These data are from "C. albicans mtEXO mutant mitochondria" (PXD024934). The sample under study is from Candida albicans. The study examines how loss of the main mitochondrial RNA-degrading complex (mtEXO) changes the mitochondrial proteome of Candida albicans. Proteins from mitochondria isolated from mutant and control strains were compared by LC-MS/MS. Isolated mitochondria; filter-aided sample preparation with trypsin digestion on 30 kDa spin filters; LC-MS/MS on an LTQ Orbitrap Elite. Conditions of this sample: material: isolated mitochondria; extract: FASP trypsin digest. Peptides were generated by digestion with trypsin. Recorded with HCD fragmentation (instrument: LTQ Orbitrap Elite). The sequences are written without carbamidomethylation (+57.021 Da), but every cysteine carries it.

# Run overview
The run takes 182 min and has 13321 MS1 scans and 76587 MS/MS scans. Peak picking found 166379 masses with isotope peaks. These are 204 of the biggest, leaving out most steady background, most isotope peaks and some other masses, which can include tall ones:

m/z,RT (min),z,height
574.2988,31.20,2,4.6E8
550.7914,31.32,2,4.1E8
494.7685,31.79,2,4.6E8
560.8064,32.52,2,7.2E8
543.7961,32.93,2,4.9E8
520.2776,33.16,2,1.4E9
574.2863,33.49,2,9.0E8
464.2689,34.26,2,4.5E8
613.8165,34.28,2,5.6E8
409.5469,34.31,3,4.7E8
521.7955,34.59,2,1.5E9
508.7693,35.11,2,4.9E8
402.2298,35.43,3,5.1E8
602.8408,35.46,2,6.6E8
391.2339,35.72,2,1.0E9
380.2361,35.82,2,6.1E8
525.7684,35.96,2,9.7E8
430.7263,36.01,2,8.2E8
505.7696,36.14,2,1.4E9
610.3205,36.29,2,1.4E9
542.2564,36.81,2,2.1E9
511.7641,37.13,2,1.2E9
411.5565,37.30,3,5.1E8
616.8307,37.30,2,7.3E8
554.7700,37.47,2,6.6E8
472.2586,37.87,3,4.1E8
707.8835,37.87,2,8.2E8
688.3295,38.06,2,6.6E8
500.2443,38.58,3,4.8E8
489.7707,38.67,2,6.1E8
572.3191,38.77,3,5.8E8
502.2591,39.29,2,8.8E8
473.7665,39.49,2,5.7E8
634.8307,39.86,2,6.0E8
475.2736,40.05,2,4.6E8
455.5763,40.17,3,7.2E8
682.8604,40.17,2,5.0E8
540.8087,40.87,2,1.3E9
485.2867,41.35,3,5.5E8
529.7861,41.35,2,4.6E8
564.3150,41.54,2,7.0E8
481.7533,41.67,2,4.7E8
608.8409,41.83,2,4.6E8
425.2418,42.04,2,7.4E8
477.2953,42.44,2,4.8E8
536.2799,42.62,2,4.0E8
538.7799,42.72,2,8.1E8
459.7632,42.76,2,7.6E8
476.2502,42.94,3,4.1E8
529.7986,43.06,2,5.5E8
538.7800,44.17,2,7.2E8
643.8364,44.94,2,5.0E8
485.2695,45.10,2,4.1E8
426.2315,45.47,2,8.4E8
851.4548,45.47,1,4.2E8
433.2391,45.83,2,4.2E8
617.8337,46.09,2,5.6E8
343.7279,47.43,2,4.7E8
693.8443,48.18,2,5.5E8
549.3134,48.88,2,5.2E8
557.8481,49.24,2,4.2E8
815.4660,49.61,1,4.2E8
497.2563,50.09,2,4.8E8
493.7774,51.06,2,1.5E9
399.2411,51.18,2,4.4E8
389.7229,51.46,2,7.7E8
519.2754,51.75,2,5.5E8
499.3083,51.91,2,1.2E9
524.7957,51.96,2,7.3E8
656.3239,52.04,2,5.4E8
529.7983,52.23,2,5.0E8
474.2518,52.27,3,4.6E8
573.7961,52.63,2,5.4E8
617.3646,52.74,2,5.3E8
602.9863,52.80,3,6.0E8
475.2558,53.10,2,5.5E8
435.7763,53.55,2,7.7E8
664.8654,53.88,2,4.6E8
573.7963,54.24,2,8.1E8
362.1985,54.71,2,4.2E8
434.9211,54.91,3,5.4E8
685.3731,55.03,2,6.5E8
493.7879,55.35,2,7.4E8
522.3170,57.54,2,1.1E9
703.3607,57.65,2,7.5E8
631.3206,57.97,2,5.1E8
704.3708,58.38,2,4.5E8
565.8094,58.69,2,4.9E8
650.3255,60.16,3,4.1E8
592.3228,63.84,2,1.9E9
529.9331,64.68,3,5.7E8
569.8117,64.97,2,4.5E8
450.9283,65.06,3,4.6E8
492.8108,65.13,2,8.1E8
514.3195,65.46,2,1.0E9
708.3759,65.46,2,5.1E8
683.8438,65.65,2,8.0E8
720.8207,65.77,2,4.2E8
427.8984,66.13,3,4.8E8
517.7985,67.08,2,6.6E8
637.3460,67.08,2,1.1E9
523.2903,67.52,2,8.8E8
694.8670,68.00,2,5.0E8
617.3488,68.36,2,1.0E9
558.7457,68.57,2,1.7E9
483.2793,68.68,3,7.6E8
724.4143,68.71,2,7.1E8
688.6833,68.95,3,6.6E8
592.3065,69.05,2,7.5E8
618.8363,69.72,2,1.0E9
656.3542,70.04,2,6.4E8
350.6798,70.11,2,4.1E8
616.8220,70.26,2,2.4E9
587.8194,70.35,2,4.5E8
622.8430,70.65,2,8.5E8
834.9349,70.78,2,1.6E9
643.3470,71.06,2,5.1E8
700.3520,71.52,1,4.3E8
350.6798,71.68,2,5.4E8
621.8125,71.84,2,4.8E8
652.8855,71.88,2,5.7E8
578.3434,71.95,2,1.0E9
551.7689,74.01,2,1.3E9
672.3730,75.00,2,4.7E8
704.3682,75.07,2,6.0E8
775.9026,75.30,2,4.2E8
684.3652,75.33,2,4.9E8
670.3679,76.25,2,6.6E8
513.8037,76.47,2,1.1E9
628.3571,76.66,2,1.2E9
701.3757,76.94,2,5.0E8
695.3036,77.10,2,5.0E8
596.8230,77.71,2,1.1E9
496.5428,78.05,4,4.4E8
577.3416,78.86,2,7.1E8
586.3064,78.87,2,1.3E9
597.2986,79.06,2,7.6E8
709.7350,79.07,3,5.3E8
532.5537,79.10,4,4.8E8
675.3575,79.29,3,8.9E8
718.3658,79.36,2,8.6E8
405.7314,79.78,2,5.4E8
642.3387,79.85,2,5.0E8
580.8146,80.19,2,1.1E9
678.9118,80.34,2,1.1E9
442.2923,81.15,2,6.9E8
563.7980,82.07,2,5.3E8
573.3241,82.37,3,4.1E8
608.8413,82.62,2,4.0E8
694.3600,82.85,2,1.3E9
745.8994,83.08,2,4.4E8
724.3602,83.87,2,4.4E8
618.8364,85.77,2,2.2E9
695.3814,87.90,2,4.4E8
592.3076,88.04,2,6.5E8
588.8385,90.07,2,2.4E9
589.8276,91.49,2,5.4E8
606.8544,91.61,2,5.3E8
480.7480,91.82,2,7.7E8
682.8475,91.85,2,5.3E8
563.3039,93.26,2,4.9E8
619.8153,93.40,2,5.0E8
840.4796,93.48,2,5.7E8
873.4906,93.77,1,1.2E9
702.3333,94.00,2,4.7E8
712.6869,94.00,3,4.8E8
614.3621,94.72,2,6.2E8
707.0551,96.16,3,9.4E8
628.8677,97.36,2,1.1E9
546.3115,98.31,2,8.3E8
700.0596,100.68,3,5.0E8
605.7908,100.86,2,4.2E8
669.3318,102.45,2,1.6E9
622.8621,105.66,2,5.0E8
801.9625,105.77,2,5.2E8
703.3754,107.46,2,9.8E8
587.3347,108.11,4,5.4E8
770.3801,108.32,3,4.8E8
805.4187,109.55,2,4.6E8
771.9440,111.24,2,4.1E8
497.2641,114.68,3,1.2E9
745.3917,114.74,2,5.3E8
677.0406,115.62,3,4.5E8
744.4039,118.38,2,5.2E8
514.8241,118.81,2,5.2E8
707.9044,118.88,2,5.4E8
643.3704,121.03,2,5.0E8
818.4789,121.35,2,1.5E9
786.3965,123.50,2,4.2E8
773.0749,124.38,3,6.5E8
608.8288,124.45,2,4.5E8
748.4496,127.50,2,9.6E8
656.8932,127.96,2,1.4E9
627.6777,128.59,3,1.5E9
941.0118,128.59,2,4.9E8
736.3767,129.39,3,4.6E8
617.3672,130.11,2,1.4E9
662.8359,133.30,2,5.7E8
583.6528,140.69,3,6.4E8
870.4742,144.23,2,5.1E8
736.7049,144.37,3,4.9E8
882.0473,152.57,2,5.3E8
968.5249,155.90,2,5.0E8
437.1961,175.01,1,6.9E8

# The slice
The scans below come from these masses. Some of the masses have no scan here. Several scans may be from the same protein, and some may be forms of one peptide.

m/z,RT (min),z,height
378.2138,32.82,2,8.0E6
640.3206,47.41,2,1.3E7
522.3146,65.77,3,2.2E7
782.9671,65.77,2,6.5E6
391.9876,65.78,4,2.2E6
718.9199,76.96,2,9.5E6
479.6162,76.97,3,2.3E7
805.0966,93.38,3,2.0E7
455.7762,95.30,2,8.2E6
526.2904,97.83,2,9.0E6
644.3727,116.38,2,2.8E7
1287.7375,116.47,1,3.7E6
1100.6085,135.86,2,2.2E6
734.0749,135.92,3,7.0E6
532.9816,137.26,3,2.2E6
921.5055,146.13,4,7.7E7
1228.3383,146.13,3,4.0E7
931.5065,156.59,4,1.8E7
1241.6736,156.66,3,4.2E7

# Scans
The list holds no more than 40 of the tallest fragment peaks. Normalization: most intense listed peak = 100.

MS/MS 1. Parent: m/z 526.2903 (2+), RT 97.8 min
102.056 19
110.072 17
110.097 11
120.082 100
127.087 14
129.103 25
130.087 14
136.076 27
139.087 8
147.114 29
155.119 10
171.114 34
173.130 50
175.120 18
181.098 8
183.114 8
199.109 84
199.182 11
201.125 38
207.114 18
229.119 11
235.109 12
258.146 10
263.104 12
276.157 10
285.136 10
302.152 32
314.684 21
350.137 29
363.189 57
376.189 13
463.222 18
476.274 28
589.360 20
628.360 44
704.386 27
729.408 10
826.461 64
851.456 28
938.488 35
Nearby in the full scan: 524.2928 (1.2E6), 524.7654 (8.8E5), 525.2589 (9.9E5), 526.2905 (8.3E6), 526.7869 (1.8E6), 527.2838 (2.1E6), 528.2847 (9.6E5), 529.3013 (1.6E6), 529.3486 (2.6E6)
Fragment matches: 147.114 (y1 +K) | 276.157 (y2 +E) | 363.189 (y3 +S) | 476.274 (y4 +I) | 589.360 (y5 +I) | 704.386 (y6 +D) | 851.456 (y7 +F) | 938.488 (y8 +S) | 201.125 (b2 +LS) | 463.222 (b4 +FD) | 129.103 (y1-18) | 130.087 (y1-17) | 258.146 (y2-18) | 183.114 (b2-18) | 173.130 (a2) | 207.114 (int. SF-28) | 229.119 (int. DI) | 235.109 (int. SF) | 263.104 (int. FD) | 350.137 (int. SFD) | 376.189 (int. FDI) | 102.056 (immonium E) | 120.082 (immonium F)
Suggested sequence: LSFDIISEK
Est. probability: 0.99

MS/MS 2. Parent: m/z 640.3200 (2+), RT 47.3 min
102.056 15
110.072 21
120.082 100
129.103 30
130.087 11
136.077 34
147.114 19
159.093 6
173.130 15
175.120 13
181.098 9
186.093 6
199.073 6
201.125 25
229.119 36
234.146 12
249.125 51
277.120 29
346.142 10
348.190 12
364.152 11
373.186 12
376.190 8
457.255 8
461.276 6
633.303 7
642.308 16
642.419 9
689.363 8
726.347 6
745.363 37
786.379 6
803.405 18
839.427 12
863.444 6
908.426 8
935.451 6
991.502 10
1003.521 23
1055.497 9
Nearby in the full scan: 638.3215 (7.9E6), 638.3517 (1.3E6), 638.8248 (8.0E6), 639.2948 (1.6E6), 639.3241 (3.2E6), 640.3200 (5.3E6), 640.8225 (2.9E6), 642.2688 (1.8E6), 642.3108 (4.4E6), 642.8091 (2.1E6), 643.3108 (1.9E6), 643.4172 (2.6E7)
Fragment matches: 147.114 (y1 +K) | 234.146 (y2 +S) | 348.190 (y3 +N) | 461.276 (y4 +L) | 689.363 (y6 +NN) | 803.405 (y7 +N) | 1003.521 (y9 +SL) | 277.120 (b2 +FE) | 364.152 (b3 +S) | 129.103 (y1-18) | 130.087 (y1-17) | 786.379 (y7-17) | 346.142 (b3-18) | 249.125 (a2) | 173.130 (int. SL-28) | 201.125 (int. SL) | 102.056 (immonium E) | 120.082 (immonium F)
Suggested sequence: FESLNNNLNSK
Est. probability: 0.99

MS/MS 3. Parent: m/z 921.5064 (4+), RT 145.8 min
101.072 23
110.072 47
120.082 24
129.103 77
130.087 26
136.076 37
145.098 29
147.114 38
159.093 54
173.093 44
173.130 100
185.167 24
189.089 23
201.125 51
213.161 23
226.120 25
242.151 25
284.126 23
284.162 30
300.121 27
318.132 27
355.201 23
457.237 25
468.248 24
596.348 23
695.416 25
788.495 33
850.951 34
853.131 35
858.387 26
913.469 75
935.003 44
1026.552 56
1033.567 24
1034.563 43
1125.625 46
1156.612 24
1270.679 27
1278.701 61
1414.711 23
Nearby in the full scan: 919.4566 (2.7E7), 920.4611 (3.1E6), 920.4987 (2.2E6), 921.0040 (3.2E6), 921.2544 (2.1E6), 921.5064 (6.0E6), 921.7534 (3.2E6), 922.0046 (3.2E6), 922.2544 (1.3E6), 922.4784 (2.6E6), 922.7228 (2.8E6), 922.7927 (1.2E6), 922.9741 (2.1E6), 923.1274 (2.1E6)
Fragment matches: 147.114 (y1 +K) | 788.495 (y7) | 1278.701 (y23(2+)) | 189.089 (b2 +ST) | 318.132 (b3 +E) | 913.469 (b8) | 457.237 (b8(2+)) | 1026.552 (b9 +L) | 1125.625 (b10 +V) | 129.103 (y1-18) | 130.087 (y1-17) | 300.121 (b3-18) | 284.162 (int. VPS) | 468.248 (int. PQEL) | 101.072 (immonium Q) | 159.093 (immonium W)
Suggested sequence: STEIKPQELVPSTASQNLLNDKWDVVLSNTLIK picked at isotope +2
Est. probability: 0.60

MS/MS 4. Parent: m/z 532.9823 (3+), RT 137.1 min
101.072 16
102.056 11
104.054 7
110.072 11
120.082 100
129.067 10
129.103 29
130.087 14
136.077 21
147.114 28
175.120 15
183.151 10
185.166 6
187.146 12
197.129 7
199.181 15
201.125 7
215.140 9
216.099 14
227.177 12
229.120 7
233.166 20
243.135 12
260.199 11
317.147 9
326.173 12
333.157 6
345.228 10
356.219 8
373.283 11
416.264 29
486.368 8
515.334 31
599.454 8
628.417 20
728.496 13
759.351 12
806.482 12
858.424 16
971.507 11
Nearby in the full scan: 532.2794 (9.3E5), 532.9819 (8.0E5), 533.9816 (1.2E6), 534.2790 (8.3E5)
Fragment matches: 147.114 (y1 +K) | 260.199 (y2 +I) | 373.283 (y3 +I) | 187.146 (y3(2+)) | 486.368 (y4 +I) | 599.454 (y5 +L) | 728.496 (y6 +E) | 216.099 (b2 +TN) | 317.147 (b3 +T) | 129.103 (y1-18) | 130.087 (y1-17) | 326.173 (int. PID) | 356.219 (int. ELI) | 101.072 (immonium Q) | 102.056 (immonium E)
Suggested sequence: TNTPIDQVELIIIK
Est. probability: 0.99
Probably co-isolated: KSDLEADVLLVAIGR (3+), giving 175.120 (y1) | 345.228 (y3) | 416.264 (y4) | 515.334 (y5) | 628.417 (y6) | 858.424 (b8) | 971.507 (b9)

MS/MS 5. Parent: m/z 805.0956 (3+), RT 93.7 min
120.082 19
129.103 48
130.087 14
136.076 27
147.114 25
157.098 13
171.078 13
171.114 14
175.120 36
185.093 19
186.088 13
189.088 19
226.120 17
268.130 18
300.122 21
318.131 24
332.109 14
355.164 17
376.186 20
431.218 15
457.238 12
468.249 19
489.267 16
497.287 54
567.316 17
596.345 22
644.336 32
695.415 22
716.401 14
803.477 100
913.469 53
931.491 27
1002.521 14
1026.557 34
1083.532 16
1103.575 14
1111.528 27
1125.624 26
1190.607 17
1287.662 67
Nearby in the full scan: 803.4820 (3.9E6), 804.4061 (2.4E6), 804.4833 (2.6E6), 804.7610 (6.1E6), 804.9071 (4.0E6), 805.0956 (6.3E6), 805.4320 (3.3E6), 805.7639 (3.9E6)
Fragment matches: 147.114 (y1 +K) | 376.186 (y3 +ND) | 489.267 (y4 +L) | 716.401 (y6 +NL) | 931.491 (y8 +SQ) | 1002.521 (y9 +A) | 1103.575 (y10 +T) | 1190.607 (y11 +S) | 1287.662 (y12 +P) | 644.336 (y12(2+)) | 189.088 (b2 +ST) | 318.131 (b3 +E) | 431.218 (b4 +I) | 913.469 (b8) | 457.238 (b8(2+)) | 1026.557 (b9 +L) | 1125.624 (b10 +V) | 129.103 (y1-18) | 130.087 (y1-17) | 171.078 (b2-18) | 300.122 (b3-18) | 157.098 (int. PS-28) | 185.093 (int. PS) | 226.120 (int. PQ) | 355.164 (int. PQE) | 468.249 (int. PQEL) | 567.316 (int. PQELV)
Suggested sequence: STEIKPQELVPSTASQNLLNDK picked at isotope +1
Est. probability: 0.99

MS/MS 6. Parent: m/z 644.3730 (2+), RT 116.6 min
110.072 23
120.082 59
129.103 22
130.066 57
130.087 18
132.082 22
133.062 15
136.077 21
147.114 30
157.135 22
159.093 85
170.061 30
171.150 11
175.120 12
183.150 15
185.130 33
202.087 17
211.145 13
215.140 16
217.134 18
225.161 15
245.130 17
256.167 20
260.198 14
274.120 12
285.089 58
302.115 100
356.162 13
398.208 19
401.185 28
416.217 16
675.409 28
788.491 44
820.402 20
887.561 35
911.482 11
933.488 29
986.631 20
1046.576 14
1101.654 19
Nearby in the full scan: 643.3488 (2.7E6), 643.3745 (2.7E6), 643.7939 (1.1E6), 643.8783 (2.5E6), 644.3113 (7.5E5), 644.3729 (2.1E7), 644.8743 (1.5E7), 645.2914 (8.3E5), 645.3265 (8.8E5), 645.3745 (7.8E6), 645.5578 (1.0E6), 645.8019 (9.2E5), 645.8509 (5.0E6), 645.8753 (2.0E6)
Fragment matches: 147.114 (y1 +K) | 260.198 (y2 +I) | 675.409 (y6) | 788.491 (y7 +L) | 887.561 (y8 +V) | 986.631 (y9 +V) | 1101.654 (y10 +D) | 302.115 (b2 +WD) | 401.185 (b3 +V) | 129.103 (y1-18) | 130.087 (y1-17) | 274.120 (a2) | 215.140 (int. TL) | 416.217 (int. LSNT) | 159.093 (immonium W)
Suggested sequence: WDVVLSNTLIK
Est. probability: 0.99

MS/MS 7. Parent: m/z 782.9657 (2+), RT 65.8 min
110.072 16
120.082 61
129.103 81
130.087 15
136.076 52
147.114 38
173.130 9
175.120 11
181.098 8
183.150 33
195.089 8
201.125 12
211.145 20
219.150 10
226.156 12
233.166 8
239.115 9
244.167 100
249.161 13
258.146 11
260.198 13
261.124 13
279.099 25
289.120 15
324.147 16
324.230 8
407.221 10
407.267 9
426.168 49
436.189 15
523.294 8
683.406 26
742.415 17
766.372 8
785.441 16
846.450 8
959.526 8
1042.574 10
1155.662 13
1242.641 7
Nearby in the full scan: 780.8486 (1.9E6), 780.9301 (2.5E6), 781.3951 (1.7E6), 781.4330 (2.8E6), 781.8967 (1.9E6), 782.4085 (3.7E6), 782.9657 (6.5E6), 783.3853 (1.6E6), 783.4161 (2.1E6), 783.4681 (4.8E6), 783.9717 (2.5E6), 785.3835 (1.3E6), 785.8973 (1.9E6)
Fragment matches: 147.114 (y1 +K) | 260.198 (y2 +L) | 407.267 (y3 +F) | 1042.574 (y8) | 1155.662 (y9 +L) | 683.406 (y11(2+) +PI) | 523.294 (b9(2+)) | 129.103 (y1-18) | 130.087 (y1-17) | 324.230 (int. PIL) | 110.072 (immonium H) | 120.082 (immonium F)
Suggested sequence: KAPILEQHQIFLK
Est. probability: 0.99

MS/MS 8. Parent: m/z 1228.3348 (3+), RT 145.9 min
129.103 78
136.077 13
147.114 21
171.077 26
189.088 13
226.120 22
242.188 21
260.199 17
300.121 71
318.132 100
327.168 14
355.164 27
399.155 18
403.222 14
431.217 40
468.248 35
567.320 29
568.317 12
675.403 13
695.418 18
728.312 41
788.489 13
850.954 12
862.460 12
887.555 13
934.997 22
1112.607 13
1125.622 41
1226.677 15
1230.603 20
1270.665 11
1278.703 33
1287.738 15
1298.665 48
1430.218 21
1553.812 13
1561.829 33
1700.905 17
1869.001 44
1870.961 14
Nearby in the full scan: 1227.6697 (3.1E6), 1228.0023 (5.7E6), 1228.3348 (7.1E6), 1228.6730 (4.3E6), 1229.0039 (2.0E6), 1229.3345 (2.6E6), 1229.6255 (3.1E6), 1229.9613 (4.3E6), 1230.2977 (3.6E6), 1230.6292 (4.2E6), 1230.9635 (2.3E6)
Fragment matches: 147.114 (y1 +K) | 260.199 (y2 +I) | 675.403 (y6) | 788.489 (y7 +L) | 887.555 (y8 +V) | 1287.738 (y11 +WDV) | 1278.703 (y23(2+)) | 1561.829 (y28(2+)) | 189.088 (b2 +ST) | 318.132 (b3 +E) | 431.217 (b4 +I) | 1125.622 (b10) | 129.103 (y1-18) | 242.188 (y2-18) | 171.077 (b2-18) | 300.121 (b3-18) | 403.222 (a4) | 226.120 (int. PQ) | 355.164 (int. PQE) | 468.248 (int. PQEL) | 567.320 (int. PQELV)
Suggested sequence: STEIKPQELVPSTASQNLLNDKWDVVLSNTLIK picked at isotope +2
Est. probability: 0.90

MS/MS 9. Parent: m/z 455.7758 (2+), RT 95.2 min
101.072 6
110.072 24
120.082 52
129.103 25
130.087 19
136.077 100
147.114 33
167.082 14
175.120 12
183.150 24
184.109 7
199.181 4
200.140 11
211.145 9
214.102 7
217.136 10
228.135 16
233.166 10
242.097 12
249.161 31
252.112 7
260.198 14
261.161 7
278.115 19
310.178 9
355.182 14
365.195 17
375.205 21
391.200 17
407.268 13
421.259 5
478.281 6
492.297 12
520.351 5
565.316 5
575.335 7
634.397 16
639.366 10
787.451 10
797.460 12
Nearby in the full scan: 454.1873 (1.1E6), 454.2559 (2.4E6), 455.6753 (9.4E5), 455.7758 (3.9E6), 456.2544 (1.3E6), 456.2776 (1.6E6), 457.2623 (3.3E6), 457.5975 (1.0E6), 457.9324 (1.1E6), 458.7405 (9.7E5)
Fragment matches: 147.114 (y1 +K) | 260.198 (y2 +I) | 407.268 (y3 +F) | 520.351 (y4 +L) | 634.397 (y5 +N) | 797.460 (y6 +Y) | 391.200 (b3 +LYN) | 129.103 (y1-18) | 130.087 (y1-17) | 249.161 (a2) | 200.140 (int. NL-28) | 228.135 (int. NL) | 233.166 (int. LF-28) | 261.161 (int. LF) | 278.115 (int. YN) | 375.205 (int. NLF) | 120.082 (immonium F) | 136.077 (immonium Y)
Suggested sequence: LYNLFIK
Est. probability: 0.98

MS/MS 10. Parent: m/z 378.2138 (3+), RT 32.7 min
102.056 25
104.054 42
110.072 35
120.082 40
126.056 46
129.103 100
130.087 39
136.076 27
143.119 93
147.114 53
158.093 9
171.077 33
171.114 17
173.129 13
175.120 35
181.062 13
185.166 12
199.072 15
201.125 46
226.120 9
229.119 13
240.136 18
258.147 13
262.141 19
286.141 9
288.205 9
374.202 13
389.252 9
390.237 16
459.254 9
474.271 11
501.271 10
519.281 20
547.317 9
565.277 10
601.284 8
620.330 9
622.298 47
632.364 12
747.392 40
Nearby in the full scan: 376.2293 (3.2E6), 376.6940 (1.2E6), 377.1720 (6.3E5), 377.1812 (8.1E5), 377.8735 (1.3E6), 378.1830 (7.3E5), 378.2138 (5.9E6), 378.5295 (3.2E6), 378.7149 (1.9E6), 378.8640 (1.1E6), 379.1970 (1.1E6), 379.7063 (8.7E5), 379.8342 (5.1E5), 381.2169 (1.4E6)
Fragment matches: 147.114 (y1 +K) | 519.281 (y4 +DKE) | 171.114 (b2 +GI) | 129.103 (y1-18) | 130.087 (y1-17) | 258.147 (y2-18) | 501.271 (y4-18) | 143.119 (a2) | 102.056 (immonium E)
Suggested sequence: GILTTQDKEK
Est. probability: 0.70

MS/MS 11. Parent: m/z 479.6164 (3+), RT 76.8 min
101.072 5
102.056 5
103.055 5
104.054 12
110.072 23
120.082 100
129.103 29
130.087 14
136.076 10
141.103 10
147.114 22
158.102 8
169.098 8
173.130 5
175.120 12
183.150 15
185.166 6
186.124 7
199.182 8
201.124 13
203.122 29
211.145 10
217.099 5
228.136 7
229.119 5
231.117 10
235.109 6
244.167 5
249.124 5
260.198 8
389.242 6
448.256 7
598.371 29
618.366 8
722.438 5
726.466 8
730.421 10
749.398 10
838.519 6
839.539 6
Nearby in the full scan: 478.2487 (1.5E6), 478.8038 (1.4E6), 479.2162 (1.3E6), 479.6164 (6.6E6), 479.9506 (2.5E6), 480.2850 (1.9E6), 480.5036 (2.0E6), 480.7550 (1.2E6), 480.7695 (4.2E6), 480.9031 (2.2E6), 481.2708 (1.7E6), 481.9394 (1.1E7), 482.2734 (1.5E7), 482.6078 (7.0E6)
Fragment matches: 147.114 (y1 +K) | 260.198 (y2 +L) | 169.098 (b2 +AP) | 129.103 (y1-18) | 130.087 (y1-17) | 141.103 (a2) | 101.072 (immonium Q) | 102.056 (immonium E) | 110.072 (immonium H) | 120.082 (immonium F)
Suggested sequence: APILEQHQIFLK
Est. probability: 0.90

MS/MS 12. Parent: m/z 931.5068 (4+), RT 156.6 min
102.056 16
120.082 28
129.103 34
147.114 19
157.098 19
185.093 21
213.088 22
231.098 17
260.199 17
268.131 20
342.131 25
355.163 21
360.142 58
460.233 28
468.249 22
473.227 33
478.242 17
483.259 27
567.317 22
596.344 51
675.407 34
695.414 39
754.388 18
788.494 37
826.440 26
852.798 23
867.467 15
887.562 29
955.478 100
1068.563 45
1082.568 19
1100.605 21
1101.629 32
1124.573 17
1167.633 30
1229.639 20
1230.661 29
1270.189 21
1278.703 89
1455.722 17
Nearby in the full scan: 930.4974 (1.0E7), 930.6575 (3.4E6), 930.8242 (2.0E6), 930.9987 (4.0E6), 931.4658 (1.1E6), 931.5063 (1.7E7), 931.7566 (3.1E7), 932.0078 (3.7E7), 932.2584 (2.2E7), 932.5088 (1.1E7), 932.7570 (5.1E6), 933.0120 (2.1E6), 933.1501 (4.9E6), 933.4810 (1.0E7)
Against scan 6, the neutral mass is about 2435.27 Da heavier. The peaks in common include that scan's y1, y2, y6, y7 and y8.
Fragment matches: 147.114 (y1 +K) | 260.199 (y2 +I) | 675.407 (y6) | 788.494 (y7 +L) | 887.562 (y8 +V) | 1100.605 (y19(2+)) | 1278.703 (y23(2+)) | 852.798 (y23(3+)) | 231.098 (b2 +[+42.0106]-ST) | 360.142 (b3 +E) | 473.227 (b4 +I) | 826.440 (b7 +KPQ) | 955.478 (b8 +E) | 478.242 (b8(2+)) | 1068.563 (b9 +L) | 1167.633 (b10 +V) | 129.103 (y1-18) | 1270.189 (y23-17(2+)) | 213.088 (b2-18) | 342.131 (b3-18) | 102.056 (a1) | 157.098 (int. PS-28) | 185.093 (int. PS) | 355.163 (int. PQE) | 468.249 (int. PQEL) | 483.259 (int. KPQE) | 567.317 (int. PQELV)
Suggested sequence: [+42.0106]-STEIKPQELVPSTASQNLLNDKWDVVLSNTLIK
Est. probability: 0.90

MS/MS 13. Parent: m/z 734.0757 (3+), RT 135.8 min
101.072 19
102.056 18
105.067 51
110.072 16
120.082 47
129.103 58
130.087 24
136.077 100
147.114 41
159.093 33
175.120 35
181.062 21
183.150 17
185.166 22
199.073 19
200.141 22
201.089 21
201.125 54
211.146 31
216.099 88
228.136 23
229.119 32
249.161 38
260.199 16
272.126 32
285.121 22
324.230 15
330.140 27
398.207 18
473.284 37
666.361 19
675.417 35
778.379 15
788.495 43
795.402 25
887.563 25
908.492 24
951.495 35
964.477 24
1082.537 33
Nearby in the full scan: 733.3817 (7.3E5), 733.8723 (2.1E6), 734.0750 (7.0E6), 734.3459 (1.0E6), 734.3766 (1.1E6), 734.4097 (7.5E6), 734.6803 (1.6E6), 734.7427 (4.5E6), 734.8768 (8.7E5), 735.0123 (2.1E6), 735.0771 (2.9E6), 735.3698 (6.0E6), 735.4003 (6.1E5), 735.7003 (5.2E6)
Against scan 6, this peptide measures about 912.47 Da heavier. The peaks in common include scan 6's y1, y2, y7 and y8.
Fragment matches: 147.114 (y1 +K) | 260.199 (y2 +I) | 788.495 (y7) | 887.563 (y8 +V) | 216.099 (b2 +SQ) | 330.140 (b3 +N) | 129.103 (y1-18) | 130.087 (y1-17) | 199.073 (b2-17) | 1082.537 (b9-17) | 101.072 (immonium Q) | 159.093 (immonium W)
Suggested sequence: SQNLLNDKWDVVLSNTLIK
Est. probability: 0.90

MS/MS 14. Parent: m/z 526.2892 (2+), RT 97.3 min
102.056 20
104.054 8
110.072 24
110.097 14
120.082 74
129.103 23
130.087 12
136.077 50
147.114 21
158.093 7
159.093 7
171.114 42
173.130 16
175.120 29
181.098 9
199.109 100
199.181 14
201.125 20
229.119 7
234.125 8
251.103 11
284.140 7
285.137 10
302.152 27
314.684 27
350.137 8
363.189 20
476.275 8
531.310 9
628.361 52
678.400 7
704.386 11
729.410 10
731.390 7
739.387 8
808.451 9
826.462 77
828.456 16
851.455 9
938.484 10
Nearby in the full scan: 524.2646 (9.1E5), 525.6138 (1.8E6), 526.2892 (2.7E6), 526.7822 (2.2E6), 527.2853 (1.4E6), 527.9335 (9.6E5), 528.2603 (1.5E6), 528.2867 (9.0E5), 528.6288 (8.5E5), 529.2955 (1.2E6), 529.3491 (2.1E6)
Same precursor as scan 1. Shared peaks include scan 1's b2, y1, y3, y4, y6, y7 and y8.
Fragment matches: 147.114 (y1 +K) | 363.189 (y3 +SE) | 476.275 (y4 +I) | 704.386 (y6 +DI) | 851.455 (y7 +F) | 938.484 (y8 +S) | 201.125 (b2 +LS) | 129.103 (y1-18) | 130.087 (y1-17) | 173.130 (a2) | 350.137 (int. SFD) | 102.056 (immonium E) | 120.082 (immonium F)
Suggested sequence: LSFDIISEK
Est. probability: 0.99

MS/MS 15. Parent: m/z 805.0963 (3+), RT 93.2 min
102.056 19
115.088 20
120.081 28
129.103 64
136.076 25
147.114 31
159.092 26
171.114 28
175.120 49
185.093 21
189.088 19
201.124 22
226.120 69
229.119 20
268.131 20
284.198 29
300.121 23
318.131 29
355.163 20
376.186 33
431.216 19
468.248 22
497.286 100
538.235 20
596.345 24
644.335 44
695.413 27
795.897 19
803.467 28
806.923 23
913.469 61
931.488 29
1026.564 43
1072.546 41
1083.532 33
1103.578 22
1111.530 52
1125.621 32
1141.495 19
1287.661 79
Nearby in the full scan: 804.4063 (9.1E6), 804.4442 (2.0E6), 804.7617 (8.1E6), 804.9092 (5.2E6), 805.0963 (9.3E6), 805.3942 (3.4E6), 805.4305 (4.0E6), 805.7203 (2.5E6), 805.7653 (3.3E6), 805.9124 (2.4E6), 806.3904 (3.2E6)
Fragment matches: 147.114 (y1 +K) | 376.186 (y3 +ND) | 931.488 (y8) | 1103.578 (y10 +TA) | 1287.661 (y12 +PS) | 644.335 (y12(2+)) | 189.088 (b2 +ST) | 318.131 (b3 +E) | 431.216 (b4 +I) | 913.469 (b8) | 1125.621 (b10 +LV) | 129.103 (y1-18) | 300.121 (b3-18) | 355.163 (int. PQE) | 468.248 (int. PQEL) | 102.056 (immonium E)
Suggested sequence: STEIKPQELVPSTASQNLLNDK picked at isotope +1
Est. probability: 0.90

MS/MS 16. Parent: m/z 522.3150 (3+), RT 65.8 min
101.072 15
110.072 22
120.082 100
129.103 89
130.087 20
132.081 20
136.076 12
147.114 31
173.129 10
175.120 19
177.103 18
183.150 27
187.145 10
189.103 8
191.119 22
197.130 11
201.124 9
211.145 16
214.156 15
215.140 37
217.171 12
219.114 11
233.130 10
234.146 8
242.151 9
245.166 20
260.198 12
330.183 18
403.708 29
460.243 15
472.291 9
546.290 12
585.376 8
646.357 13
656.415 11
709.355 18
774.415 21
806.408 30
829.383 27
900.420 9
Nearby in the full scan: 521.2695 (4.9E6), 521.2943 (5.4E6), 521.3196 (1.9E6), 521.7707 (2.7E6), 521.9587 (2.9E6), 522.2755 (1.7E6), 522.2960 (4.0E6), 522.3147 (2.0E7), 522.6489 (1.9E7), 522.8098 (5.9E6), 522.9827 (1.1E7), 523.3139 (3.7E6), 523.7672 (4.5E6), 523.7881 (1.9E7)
Fragment matches: 147.114 (y1 +K) | 260.198 (y2 +L) | 129.103 (y1-18) | 130.087 (y1-17) | 197.130 (b4-17(2+)) | 101.072 (immonium Q) | 110.072 (immonium H) | 120.082 (immonium F)
Suggested sequence: KAPILEQHQIFLK
Est. probability: 0.60

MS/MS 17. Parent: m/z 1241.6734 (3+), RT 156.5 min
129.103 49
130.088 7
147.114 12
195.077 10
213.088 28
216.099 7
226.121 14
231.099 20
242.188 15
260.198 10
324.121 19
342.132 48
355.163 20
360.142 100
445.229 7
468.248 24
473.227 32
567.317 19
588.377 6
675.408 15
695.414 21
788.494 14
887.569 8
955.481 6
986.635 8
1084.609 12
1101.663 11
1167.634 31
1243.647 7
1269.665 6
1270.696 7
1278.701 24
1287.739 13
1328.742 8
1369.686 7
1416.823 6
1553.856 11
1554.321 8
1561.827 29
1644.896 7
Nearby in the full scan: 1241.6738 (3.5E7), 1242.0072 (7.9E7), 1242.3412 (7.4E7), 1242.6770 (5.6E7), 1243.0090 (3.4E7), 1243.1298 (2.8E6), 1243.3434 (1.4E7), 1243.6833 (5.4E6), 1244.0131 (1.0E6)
Same neutral mass as scan 12, at another charge and at about the same time. The peaks in common include that scan's b8, b10, y1, y2, y6, y7, y8 and y23(2+).
Fragment matches: 147.114 (y1 +K) | 260.198 (y2 +I) | 588.377 (y5 +NTL) | 675.408 (y6 +S) | 788.494 (y7 +L) | 887.569 (y8 +V) | 986.635 (y9 +V) | 1101.663 (y10 +D) | 1287.739 (y11 +W) | 1644.896 (y14 +NDK) | 1278.701 (y23(2+)) | 231.099 (b2 +[+42.0106]-ST) | 360.142 (b3 +E) | 473.227 (b4 +I) | 955.481 (b8) | 1167.634 (b10 +LV) | 129.103 (y1-18) | 130.088 (y1-17) | 242.188 (y2-18) | 213.088 (b2-18) | 342.132 (b3-18) | 445.229 (a4) | 216.099 (int. SQ) | 226.121 (int. PQ) | 355.163 (int. PQE) | 468.248 (int. PQEL) | 567.317 (int. PQELV)
Suggested sequence: [+42.0106]-STEIKPQELVPSTASQNLLNDKWDVVLSNTLIK
Est. probability: 0.99

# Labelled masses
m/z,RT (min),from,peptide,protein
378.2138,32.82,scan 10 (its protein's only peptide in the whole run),GILTTQDKEK (uncertain),"WAL1, if the peptide is right (rests on one peptide)"
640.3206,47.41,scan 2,FESLNNNLNSK,RPN9
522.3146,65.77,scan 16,KAPILEQHQIFLK (uncertain),"RPN9, if the peptide is right"
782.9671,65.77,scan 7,KAPILEQHQIFLK,RPN9
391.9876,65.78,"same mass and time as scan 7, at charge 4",KAPILEQHQIFLK,RPN9
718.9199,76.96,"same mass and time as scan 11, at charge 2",APILEQHQIFLK,RPN9
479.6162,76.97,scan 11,APILEQHQIFLK,RPN9
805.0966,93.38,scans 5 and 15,STEIKPQELVPSTASQNLLNDK picked at isotope +1,MICOS complex subunit MIC10 (A0A1D8PM81)
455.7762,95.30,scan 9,LYNLFIK,RPN9
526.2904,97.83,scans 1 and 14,LSFDIISEK,RPN9
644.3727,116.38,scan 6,WDVVLSNTLIK,MICOS complex subunit MIC10 (A0A1D8PM81)
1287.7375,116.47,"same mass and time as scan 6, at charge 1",WDVVLSNTLIK,MICOS complex subunit MIC10 (A0A1D8PM81)
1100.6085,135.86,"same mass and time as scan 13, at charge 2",SQNLLNDKWDVVLSNTLIK,MICOS complex subunit MIC10 (A0A1D8PM81)
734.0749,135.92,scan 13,SQNLLNDKWDVVLSNTLIK,MICOS complex subunit MIC10 (A0A1D8PM81)
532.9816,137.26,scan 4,TNTPIDQVELIIIK,RPN9
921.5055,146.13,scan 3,STEIKPQELVPSTASQNLLNDKWDVVLSNTLIK picked at isotope +2 (uncertain),"MICOS complex subunit MIC10 (A0A1D8PM81), if the peptide is right"
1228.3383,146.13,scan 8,STEIKPQELVPSTASQNLLNDKWDVVLSNTLIK picked at isotope +2,MICOS complex subunit MIC10 (A0A1D8PM81)
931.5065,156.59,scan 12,[+42.0106]-STEIKPQELVPSTASQNLLNDKWDVVLSNTLIK,MICOS complex subunit MIC10 (A0A1D8PM81)
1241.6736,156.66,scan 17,[+42.0106]-STEIKPQELVPSTASQNLLNDKWDVVLSNTLIK,MICOS complex subunit MIC10 (A0A1D8PM81)

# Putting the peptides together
- Scans 1, 2, 4, 7, 9, 11 and 14: 6 peptides of Proteasome regulatory particle lid subunit (RPN9, A0A1D8PGA6). These scans cover residues 66-72, 184-194, 307-319 and 337-359 of its 413 residues. Scan 16 may belong here too.
- Scans 5, 6, 8, 12, 13, 15 and 17: 4 peptides of MICOS complex subunit MIC10 (CAALFM_C404970CA, A0A1D8PM81). These scans cover residues 2-34 of its 87 residues. Scan 3 may belong here too.